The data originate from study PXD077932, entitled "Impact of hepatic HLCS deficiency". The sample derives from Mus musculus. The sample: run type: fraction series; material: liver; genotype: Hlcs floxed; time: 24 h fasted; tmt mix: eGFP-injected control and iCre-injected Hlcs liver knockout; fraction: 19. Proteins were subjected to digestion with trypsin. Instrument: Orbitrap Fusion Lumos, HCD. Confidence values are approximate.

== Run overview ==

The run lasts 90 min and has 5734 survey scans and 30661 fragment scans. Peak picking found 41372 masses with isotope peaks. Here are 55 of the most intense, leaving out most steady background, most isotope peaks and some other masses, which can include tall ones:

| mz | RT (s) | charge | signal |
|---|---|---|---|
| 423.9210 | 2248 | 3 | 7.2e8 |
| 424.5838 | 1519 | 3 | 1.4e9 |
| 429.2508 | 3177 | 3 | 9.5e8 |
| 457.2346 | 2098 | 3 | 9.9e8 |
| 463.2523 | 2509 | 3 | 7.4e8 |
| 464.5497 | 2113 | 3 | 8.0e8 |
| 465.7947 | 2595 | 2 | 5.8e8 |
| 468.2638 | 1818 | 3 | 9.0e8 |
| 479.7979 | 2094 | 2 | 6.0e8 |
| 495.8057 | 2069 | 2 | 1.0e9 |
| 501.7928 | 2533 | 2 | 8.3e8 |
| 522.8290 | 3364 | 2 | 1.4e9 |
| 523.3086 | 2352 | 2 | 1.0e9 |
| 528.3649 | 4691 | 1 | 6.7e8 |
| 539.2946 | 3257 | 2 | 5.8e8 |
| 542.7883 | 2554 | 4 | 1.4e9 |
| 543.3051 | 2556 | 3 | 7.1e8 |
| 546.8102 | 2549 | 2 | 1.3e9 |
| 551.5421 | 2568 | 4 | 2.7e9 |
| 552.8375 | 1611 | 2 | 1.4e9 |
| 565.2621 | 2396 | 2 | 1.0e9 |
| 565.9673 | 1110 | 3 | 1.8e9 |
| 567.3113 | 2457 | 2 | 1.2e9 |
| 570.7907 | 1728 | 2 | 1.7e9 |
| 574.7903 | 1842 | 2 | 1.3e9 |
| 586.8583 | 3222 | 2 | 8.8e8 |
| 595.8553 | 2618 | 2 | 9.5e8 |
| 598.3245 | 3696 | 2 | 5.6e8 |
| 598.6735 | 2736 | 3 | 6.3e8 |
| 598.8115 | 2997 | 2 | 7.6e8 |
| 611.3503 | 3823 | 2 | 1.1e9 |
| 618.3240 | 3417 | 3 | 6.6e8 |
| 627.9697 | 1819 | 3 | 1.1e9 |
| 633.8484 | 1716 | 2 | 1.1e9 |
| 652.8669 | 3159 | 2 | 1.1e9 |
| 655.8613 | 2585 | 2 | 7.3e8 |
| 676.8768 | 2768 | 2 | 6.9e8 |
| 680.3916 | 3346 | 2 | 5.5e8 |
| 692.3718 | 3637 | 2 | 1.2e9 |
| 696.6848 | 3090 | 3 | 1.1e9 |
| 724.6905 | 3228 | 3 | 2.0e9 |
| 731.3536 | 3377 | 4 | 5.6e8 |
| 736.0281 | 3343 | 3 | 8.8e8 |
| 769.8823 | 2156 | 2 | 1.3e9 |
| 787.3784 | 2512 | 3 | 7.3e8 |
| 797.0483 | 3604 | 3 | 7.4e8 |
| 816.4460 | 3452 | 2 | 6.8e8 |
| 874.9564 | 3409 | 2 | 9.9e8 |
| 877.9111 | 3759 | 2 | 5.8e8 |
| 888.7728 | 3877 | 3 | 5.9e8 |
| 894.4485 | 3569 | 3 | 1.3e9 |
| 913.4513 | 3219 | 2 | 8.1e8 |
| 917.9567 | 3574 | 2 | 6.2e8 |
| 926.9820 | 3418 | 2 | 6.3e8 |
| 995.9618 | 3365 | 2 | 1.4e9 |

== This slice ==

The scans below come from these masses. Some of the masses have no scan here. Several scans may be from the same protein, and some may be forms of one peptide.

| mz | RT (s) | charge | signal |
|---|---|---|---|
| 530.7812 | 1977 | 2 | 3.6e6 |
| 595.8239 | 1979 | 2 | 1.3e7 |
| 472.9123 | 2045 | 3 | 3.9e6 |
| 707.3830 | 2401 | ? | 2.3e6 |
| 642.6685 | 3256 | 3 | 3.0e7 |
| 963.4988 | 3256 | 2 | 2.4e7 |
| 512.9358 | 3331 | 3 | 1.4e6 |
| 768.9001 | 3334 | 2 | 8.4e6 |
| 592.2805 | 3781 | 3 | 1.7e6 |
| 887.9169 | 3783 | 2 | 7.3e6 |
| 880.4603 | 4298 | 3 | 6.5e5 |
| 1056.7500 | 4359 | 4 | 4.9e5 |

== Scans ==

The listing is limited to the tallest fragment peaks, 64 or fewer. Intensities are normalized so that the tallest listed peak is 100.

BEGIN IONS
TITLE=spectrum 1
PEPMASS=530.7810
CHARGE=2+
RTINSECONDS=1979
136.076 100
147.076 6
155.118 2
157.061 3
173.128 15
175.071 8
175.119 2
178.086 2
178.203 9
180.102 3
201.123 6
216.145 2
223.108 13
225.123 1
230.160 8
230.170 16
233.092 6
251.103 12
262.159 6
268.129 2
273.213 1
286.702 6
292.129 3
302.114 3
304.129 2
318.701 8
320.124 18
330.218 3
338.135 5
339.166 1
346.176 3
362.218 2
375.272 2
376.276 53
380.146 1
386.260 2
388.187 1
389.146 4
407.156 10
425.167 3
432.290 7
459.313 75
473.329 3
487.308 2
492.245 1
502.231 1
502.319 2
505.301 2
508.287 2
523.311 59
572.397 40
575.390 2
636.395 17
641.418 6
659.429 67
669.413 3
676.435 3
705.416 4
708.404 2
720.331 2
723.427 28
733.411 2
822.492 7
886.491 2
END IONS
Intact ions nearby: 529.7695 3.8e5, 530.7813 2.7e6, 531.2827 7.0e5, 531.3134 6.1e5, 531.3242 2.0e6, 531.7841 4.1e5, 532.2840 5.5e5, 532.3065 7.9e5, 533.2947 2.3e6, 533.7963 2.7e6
Suggested sequence: SSYSLM(ox)K(tmt)
Conf.: very high
Assignments: {"Y immonium": 136.076, "y2-CH4SO+": 459.313, "y4-CH4SO+": 659.429, "y2+": 523.311, "y1+": 376.276, "y3-CH4SO+": 572.397, "y4+": 723.427, "b3-H2O+": 320.124, "y3+": 636.395, "cleaved tag": 230.170, "internal SL-CO": 173.128, "internal SY-CO": 223.108, "internal SY": 251.103, "b4-H2O+": 407.156, "b2+": 175.071, "y5-CH4SO+": 822.492, "a2+": 147.076, "internal SY-H2O": 233.092, "internal SL": 201.123, "b3+": 338.135, "y4-H2O+": 705.416, "y4-CH4SO++": 330.218, "b4+": 425.167, "b2-H2O+": 157.061, "y2-H2O+": 505.301, "y4++": 362.218, "y5+": 886.491}

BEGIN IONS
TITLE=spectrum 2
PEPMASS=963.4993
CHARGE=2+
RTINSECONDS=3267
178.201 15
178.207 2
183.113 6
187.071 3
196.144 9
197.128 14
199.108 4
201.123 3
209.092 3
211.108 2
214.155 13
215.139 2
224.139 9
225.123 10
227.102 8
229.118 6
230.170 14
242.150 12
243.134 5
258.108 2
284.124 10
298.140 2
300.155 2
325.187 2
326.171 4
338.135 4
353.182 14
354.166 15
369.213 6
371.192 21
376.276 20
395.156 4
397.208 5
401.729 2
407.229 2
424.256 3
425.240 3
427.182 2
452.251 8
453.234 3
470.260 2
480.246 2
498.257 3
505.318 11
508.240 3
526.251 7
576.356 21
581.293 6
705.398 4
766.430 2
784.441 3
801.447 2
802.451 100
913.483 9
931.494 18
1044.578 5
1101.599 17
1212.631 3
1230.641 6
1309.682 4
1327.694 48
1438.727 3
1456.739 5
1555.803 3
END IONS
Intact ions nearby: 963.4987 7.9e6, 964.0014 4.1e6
Suggested sequence: QLEVEPEGLEPEAEK(tmt)
Conf.: very high
Assignments: {"y5+": 802.451, "y10+": 1327.694, "b3+": 371.192, "y3+": 576.356, "y1+": 376.276, "y6+": 931.494, "y8+": 1101.599, "b3-NH3+": 354.166, "b3-H2O+": 353.182, "cleaved tag": 230.170, "a2+": 214.155, "b2+": 242.150, "y2+": 505.318, "b2-NH3+": 225.123, "internal PEG": 284.124, "y6-H2O+": 913.483, "b2-H2O+": 224.139, "internal EP": 227.102, "b4-H2O+": 452.251, "internal PEGLE": 526.251, "b5-H2O+": 581.293, "internal EV": 229.118, "y9+": 1230.641, "internal LE": 243.134, "internal PEGL": 397.208, "y11+": 1456.739, "y7+": 1044.578, "y10-H2O+": 1309.682, "internal EP-CO": 199.108, "y4+": 705.398, "internal VEP": 326.171, "y11-H2O+": 1438.727, "internal EV-CO": 201.123, "b4-NH3+": 453.234, "internal EG": 187.071, "internal EP-H2O": 209.092, "y5-H2O+": 784.441, "y12+": 1555.803, "y9-H2O+": 1212.631, "b4+": 470.260, "internal PEA": 298.140, "internal LE-CO": 215.139, "internal EV-H2O": 211.108, "internal EPEA": 427.182, "internal EGL": 300.155}

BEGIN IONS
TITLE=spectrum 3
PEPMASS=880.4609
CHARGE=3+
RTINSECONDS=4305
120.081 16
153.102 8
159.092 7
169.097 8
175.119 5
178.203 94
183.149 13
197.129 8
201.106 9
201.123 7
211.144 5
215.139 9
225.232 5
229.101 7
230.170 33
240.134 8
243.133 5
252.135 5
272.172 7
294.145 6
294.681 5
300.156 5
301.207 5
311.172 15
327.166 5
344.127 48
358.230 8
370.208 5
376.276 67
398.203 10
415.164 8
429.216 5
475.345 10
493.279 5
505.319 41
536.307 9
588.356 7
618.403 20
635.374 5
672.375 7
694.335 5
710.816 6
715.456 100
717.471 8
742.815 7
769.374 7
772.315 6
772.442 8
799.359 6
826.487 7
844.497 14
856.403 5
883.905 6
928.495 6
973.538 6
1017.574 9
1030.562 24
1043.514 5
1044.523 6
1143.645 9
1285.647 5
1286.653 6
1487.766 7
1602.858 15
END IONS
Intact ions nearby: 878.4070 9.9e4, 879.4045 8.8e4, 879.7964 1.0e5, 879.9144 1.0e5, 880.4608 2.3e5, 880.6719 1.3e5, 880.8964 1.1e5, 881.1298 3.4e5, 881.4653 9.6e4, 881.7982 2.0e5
Suggested sequence: ELESPAAASLLAPMDLGEEPLEK(tmt)
Conf.: very high
Assignments: {"y4+": 715.456, "y1+": 376.276, "internal PMD": 344.127, "y2+": 505.319, "cleaved tag": 230.170, "y7+": 1030.562, "y3+": 618.403, "internal PAAA": 311.172, "y5+": 844.497, "internal PAAAS": 398.203, "a2+": 215.139, "y8+": 1143.645, "y4++": 358.230, "internal APMD": 415.164, "internal PAA": 240.134, "b8+": 769.374, "y5-H2O+": 826.487, "y6+": 973.538, "internal LGE": 300.156, "b2+": 243.133, "b9+": 856.403, "internal SPAA": 327.166}

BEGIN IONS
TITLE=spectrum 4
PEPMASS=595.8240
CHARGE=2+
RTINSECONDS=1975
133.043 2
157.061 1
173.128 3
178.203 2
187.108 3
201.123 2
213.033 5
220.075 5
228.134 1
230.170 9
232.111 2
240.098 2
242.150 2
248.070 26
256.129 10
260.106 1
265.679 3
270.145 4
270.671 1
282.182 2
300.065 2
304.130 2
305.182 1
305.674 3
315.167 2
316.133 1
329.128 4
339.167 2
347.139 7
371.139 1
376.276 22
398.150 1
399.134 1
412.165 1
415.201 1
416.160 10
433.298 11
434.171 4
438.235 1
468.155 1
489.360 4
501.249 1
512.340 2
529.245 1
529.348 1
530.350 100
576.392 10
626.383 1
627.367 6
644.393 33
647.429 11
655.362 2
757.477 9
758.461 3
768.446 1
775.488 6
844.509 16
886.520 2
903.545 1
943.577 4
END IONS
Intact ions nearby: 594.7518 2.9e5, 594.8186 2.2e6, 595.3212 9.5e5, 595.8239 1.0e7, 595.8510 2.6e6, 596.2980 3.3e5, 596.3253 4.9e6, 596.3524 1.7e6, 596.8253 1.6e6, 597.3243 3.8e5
Suggested sequence: SC(cam)VSLNPGK(tmt)
Conf.: very high
Assignments: {"y3+": 530.350, "y4+": 644.393, "b2+": 248.070, "y1+": 376.276, "y6+": 844.509, "y2+": 433.298, "b4-H2O+": 416.160, "y5+": 757.477, "cleaved tag": 230.170, "b3+": 347.139, "y4-NH3+": 627.367, "a2+": 220.075, "y7+": 943.577, "b3-H2O+": 329.128, "b4+": 434.171, "internal VS": 187.108, "internal SL-CO": 173.128, "internal SL": 201.123, "y3-H2O+": 512.340, "internal C(cam)V-CO": 232.111, "internal SLN": 315.167, "C(cam) immonium": 133.043, "y4-H2O+": 626.383, "b5-H2O+": 529.245, "internal C(cam)V": 260.106, "internal LN": 228.134}

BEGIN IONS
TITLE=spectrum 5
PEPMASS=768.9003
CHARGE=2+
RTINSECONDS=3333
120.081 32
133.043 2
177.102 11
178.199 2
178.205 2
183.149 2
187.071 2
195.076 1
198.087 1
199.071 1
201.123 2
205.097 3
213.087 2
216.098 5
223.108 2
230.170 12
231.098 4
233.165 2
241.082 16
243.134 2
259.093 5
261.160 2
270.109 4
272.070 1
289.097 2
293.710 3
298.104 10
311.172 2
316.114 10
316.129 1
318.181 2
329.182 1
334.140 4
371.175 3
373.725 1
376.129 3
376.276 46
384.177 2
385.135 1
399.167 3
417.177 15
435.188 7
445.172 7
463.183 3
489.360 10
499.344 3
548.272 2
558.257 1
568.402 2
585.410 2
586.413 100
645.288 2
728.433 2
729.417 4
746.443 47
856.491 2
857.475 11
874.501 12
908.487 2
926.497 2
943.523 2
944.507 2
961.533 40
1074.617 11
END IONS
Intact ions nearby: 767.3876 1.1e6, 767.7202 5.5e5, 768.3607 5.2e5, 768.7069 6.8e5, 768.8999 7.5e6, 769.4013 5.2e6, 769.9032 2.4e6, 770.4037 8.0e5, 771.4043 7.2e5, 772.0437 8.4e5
Suggested sequence: EEGFLSQC(cam)PIK(tmt)
Conf.: very high
Assignments: {"y3+": 586.413, "y4+": 746.443, "y1+": 376.276, "y6+": 961.533, "F immonium": 120.081, "b2-H2O+": 241.082, "y5+": 874.501, "cleaved tag": 230.170, "internal GF-CO": 177.102, "y5-NH3+": 857.475, "y7+": 1074.617, "y2+": 489.360, "b3-H2O+": 298.104, "b3+": 316.114, "b4-H2O+": 445.172, "a4+": 435.188, "b2+": 259.093, "internal SQ": 216.098, "y4-NH3+": 729.417, "a2+": 231.098, "internal EGF": 334.140, "internal SQC(cam)": 376.129, "internal GF": 205.097, "b4+": 463.183, "internal C(cam)PI": 371.175, "internal LS": 201.123, "y6-H2O+": 943.523, "y6-NH3+": 944.507, "internal FL-CO": 233.165, "internal EG": 187.071, "C(cam) immonium": 133.043, "internal GFL": 318.181, "y4-H2O+": 728.433, "b6-H2O+": 645.288, "internal QC(cam)": 289.097, "y3-H2O+": 568.402, "internal FL": 261.160, "internal LSQ-H2O": 311.172, "b5-H2O+": 558.257, "internal LSQ": 329.182, "internal EGF-H2O": 316.129, "internal SQ-H2O": 198.087}

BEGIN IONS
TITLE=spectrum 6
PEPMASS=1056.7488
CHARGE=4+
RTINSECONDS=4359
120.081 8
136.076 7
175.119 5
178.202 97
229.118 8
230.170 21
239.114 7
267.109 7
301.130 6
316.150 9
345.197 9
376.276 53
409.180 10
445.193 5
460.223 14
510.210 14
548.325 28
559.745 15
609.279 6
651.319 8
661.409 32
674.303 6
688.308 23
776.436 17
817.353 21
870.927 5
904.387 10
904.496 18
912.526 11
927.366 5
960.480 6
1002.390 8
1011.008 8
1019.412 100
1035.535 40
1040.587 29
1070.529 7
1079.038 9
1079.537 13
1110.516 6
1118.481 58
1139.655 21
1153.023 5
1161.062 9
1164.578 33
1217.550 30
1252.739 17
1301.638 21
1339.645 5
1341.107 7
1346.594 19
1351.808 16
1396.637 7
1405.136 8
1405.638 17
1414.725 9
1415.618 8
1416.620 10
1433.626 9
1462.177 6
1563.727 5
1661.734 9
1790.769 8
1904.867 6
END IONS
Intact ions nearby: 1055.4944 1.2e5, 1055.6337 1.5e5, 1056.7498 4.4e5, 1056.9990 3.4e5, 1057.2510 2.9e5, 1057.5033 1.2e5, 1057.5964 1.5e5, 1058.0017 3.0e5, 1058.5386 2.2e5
Suggested sequence: (tmt)-DDNNESDVVESLDEIYHTGTFAQ(deam)IHEMQDLGDK(tmt)
Conf.: low
Not ruled out: (tmt)-DDNNESDVVESLDEIYHTGTFAQIHEMQDLGDK(tmt) via the M+1 peak (very low)
Either deamidation, or the instrument picked a heavier isotope.
Assignments (top candidate): {"b7+": 1019.412, "b8+": 1118.481, "y1+": 376.276, "y7+": 1035.535, "y8+": 1164.578, "y4+": 661.409, "b9+": 1217.550, "y3+": 548.325, "b4+": 688.308, "cleaved tag": 230.170, "b5+": 817.353, "y9+": 1301.638, "b10+": 1346.594, "y6+": 904.496, "y5+": 776.436, "b23++": 1405.638, "b2+": 460.223, "b11-H2O+ isotope": 1416.620, "b6+": 904.387, "b13+": 1661.734, "b1+": 345.197, "internal VES": 316.150, "y18++": 1161.062, "b11+": 1433.626, "y10+": 1414.725, "F immonium": 120.081, "b14+": 1790.769, "y9++": 651.319, "internal VE": 229.118, "b7-NH3+": 1002.390, "b11-H2O+": 1415.618, "internal HE": 267.109, "y17-H2O++": 1070.529, "internal HT": 239.114, "Y immonium": 136.076, "b22++": 1341.107, "b24++": 1462.177, "y15++": 960.480, "internal YH": 301.130, "internal ESLD": 445.193, "y21++": 1339.645, "b18++": 1153.023}

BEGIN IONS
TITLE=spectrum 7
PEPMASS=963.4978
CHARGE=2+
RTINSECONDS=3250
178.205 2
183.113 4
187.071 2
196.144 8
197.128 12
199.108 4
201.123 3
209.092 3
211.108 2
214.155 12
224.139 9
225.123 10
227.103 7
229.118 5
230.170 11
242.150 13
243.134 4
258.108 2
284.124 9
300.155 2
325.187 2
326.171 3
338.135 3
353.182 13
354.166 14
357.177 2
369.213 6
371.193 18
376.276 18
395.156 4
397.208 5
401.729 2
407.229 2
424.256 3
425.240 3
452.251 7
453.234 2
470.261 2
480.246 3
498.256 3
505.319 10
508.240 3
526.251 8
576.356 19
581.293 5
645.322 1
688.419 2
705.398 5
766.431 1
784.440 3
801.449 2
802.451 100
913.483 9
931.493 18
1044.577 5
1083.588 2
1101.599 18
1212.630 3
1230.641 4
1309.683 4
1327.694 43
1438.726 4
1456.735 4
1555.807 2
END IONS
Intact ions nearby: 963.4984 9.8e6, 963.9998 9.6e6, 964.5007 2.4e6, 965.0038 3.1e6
The same precursor as scan 2 and at about the same time. The peaks in common include scan 2's y5+, y6+, y7+, y8+, y9+, y10+, y11+ and y12+.
Suggested sequence: QLEVEPEGLEPEAEK(tmt)
Conf.: very high
Assignments: {"y5+": 802.451, "y10+": 1327.694, "y3+": 576.356, "b3+": 371.193, "y1+": 376.276, "y8+": 1101.599, "y6+": 931.493, "b3-NH3+": 354.166, "b3-H2O+": 353.182, "b2+": 242.150, "a2+": 214.155, "cleaved tag": 230.170, "y2+": 505.319, "b2-NH3+": 225.123, "y6-H2O+": 913.483, "internal PEG": 284.124, "b2-H2O+": 224.139, "internal PEGLE": 526.251, "internal EP": 227.103, "b4-H2O+": 452.251, "b5-H2O+": 581.293, "internal EV": 229.118, "internal PEGL": 397.208, "y4+": 705.398, "y7+": 1044.577, "y11+": 1456.735, "y9+": 1230.641, "internal LE": 243.134, "y11-H2O+": 1438.726, "y10-H2O+": 1309.683, "internal EP-CO": 199.108, "internal VEP": 326.171, "y5-H2O+": 784.440, "internal EV-CO": 201.123, "internal EP-H2O": 209.092, "y9-H2O+": 1212.630, "b4-NH3+": 453.234, "b4+": 470.261, "internal EG": 187.071, "internal EV-H2O": 211.108, "y12+": 1555.807, "internal EGL": 300.155, "y8-H2O+": 1083.588}

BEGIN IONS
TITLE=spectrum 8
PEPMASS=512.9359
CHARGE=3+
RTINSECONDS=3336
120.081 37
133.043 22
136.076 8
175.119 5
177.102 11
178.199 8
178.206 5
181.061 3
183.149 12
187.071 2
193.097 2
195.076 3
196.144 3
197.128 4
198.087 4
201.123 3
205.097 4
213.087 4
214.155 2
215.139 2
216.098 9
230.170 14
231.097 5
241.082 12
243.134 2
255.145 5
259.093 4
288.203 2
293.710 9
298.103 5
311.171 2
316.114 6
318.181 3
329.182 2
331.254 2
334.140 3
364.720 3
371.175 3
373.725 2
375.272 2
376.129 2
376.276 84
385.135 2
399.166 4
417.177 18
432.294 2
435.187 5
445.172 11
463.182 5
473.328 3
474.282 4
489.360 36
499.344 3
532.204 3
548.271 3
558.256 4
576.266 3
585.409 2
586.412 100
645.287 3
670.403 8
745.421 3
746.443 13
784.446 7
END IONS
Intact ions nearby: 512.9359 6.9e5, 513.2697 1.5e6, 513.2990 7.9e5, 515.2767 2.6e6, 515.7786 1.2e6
The same neutral mass as scan 5, at another charge and at about the same time. The peaks in common include scan 5's b2+, b3+, b4+, y1+, y2+, y3+ and y4+.
Suggested sequence: EEGFLSQC(cam)PIK(tmt)
Conf.: very high
Assignments: {"y3+": 586.412, "y1+": 376.276, "F immonium": 120.081, "y2+": 489.360, "C(cam) immonium": 133.043, "cleaved tag": 230.170, "y4+": 746.443, "b2-H2O+": 241.082, "internal GF-CO": 177.102, "b4-H2O+": 445.172, "internal SQ": 216.098, "y3++": 293.710, "b3+": 316.114, "b3-H2O+": 298.103, "a2+": 231.097, "a4+": 435.187, "b4+": 463.182, "internal GF": 205.097, "internal SQ-H2O": 198.087, "b2+": 259.093, "b5-H2O+": 558.256, "internal GFL": 318.181, "internal EGF": 334.140, "b5+": 576.266, "a5+": 548.271, "b6-H2O+": 645.287, "internal C(cam)PI": 371.175, "internal LS": 201.123, "internal LSQ-H2O": 311.171, "internal LSQ": 329.182, "internal EG": 187.071, "internal SQC(cam)": 376.129, "y4++": 373.725}

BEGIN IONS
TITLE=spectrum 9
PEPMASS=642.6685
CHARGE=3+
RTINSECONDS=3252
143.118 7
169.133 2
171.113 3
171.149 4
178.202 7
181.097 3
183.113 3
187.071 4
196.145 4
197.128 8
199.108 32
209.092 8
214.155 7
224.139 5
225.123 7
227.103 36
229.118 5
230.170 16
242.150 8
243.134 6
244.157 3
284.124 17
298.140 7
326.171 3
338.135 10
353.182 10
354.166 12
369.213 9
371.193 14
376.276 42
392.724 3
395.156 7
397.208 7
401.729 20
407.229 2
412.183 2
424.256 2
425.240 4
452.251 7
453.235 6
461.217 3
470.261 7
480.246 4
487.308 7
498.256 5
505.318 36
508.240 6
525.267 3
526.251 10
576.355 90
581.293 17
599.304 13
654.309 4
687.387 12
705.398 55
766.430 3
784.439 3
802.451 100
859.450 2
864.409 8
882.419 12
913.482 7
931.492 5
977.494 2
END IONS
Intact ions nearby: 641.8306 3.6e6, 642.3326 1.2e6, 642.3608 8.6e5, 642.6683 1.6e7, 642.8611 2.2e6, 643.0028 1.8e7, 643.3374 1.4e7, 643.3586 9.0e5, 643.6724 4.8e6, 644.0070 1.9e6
Same neutral mass as scan 2, in a different charge state and at about the same time. Shared peaks include that scan's b3+, b4+, y1+, y2+, y3+, y4+, y5+ and y6+.
Suggested sequence: QLEVEPEGLEPEAEK(tmt)
Conf.: very high
Assignments: {"y5+": 802.451, "y3+": 576.355, "y4+": 705.398, "y1+": 376.276, "y2+": 505.318, "internal EP": 227.103, "internal EP-CO": 199.108, "y5++": 401.729, "internal PEG": 284.124, "b5-H2O+": 581.293, "cleaved tag": 230.170, "b3+": 371.193, "b5+": 599.304, "b8+": 882.419, "y4-H2O+": 687.387, "b3-NH3+": 354.166, "b3-H2O+": 353.182, "internal PEGLE": 526.251, "internal EP-H2O": 209.092, "b2+": 242.150, "b8-H2O+": 864.409, "a2+": 214.155, "b4-H2O+": 452.251, "internal PEGL": 397.208, "b4+": 470.261, "b2-NH3+": 225.123, "y2-H2O+": 487.308, "internal GL-CO": 143.118, "internal PEA": 298.140, "y6-H2O+": 913.482, "b4-NH3+": 453.235, "internal LE": 243.134, "y6+": 931.492, "b2-H2O+": 224.139, "internal EV": 229.118, "internal EG": 187.071, "y5-H2O+": 784.439, "y5-H2O++": 392.724, "internal GL": 171.113, "internal VEP": 326.171, "y2-H2O++": 244.157, "b9-H2O+": 977.494}

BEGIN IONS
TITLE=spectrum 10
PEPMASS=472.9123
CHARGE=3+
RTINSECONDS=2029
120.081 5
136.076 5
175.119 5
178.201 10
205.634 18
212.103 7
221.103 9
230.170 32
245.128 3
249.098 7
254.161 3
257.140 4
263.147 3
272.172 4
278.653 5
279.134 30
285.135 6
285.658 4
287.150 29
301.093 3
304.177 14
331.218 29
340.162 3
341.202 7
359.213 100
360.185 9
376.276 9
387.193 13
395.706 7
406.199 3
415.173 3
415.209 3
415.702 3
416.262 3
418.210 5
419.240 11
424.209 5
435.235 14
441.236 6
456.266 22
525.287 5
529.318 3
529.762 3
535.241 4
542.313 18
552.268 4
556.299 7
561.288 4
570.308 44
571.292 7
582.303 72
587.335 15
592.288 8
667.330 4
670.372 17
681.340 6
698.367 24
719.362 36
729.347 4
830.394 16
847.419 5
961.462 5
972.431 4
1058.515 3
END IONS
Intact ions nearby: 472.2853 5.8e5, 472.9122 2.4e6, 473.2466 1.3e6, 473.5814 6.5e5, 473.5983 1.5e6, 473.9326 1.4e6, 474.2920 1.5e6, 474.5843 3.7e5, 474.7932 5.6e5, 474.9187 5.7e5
Suggested sequence: (tmt)-EPNQHFRPY
Conf.: very high
Assignments: {"b1+": 359.213, "y4+": 582.303, "b3+": 570.308, "y5+": 719.362, "cleaved tag": 230.170, "y2+": 279.134, "a1+": 331.218, "b4+": 698.367, "b2+": 456.266, "a3+": 542.313, "a4+": 670.372, "y6-NH3+": 830.394, "internal FR": 304.177, "y3+": 435.235, "y5++": 360.185, "internal PN": 212.103, "b4-NH3+": 681.340, "internal HF": 285.135, "internal HFR": 441.236, "y6+": 847.419, "Y immonium": 136.076, "y7+": 961.462, "F immonium": 120.081, "internal HF-CO": 257.140, "b7-NH3++": 561.288, "y8+": 1058.515, "y6-NH3++": 415.702, "internal RP": 254.161, "internal PNQ": 340.162, "y8++": 529.762}

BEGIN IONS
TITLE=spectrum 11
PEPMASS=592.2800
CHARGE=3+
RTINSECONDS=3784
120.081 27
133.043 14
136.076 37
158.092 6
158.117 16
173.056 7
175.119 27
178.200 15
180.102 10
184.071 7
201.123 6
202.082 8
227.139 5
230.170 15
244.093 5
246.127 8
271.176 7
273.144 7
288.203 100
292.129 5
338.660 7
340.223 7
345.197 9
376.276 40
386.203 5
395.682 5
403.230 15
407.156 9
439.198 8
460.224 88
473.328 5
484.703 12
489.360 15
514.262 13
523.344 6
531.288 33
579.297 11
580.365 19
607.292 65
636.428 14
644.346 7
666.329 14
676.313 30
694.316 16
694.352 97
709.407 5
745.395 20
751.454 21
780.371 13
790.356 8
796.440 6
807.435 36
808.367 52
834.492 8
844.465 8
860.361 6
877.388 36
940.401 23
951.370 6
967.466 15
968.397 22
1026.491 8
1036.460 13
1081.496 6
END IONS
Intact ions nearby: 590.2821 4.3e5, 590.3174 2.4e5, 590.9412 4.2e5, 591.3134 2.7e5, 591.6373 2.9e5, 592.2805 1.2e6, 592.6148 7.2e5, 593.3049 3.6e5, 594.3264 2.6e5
Suggested sequence: (tmt)-DDFSNC(cam)LYQDLR
Conf.: very high
Assignments: {"y2+": 288.203, "y5+": 694.352, "b2+": 460.224, "b3+": 607.292, "b5+": 808.367, "Y immonium": 136.076, "y6+": 807.435, "y4+": 531.288, "b4-H2O+": 676.313, "F immonium": 120.081, "y1+": 175.119, "a6+": 940.401, "b6+": 968.397, "y3+": 403.230, "y7+": 967.466, "cleaved tag": 230.170, "C(cam) immonium": 133.043, "y4-NH3+": 514.262, "a5+": 780.371, "a3+": 579.297, "internal YQD": 407.156, "b1+": 345.197, "internal SN": 202.082, "b5-H2O+": 790.356, "internal SN-H2O": 184.071, "y2-NH3+": 271.176, "y1-NH3+": 158.092, "b6-NH3+": 951.370, "internal QD": 244.093, "internal YQ": 292.129, "y3-NH3+": 386.203}

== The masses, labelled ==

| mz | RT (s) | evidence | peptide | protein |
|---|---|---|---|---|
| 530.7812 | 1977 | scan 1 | SSYSLM(ox)K(tmt) | Mrc1 |
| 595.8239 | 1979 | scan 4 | SC(cam)VSLNPGK(tmt) | Mrc1 |
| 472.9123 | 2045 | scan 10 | (tmt)-EPNQHFRPY | Enpp1 |
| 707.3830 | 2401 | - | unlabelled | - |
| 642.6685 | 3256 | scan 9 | QLEVEPEGLEPEAEK(tmt) | Lonp1 |
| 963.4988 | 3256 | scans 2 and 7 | QLEVEPEGLEPEAEK(tmt) | Lonp1 |
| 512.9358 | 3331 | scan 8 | EEGFLSQC(cam)PIK(tmt) | Enpp1 |
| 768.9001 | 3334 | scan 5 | EEGFLSQC(cam)PIK(tmt) | Enpp1 |
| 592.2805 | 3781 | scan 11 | (tmt)-DDFSNC(cam)LYQDLR | Enpp1 |
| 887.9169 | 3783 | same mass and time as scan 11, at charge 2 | (tmt)-DDFSNC(cam)LYQDLR | Enpp1 |
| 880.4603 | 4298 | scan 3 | ELESPAAASLLAPMDLGEEPLEK(tmt) | Enpp1 |
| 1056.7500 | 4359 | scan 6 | (tmt)-DDNNESDVVESLDEIYHTGTFAQ(deam)IHEMQDLGDK(tmt) (uncertain) | Lonp1 |

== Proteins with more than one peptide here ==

- Scans 1 and 4: 2 peptides of Macrophage mannose receptor 1 (Mrc1, Q61830). These scans cover residues 315-323 and 1104-1110 of its 1456 residues.
- Scans 2, 6, 7 and 9: 2 peptides of Lon protease homolog, mitochondrial (Lonp1, Q8CGK3). These scans cover residues 159-191 and 207-221 of its 949 residues.
- Scans 3, 5, 8, 10 and 11: 4 peptides of Ectonucleotide pyrophosphatase/phosphodiesterase family member 1 (Enpp1, P06802). These scans cover residues 22-44, 464-472, 589-599 and 687-698 of its 906 residues.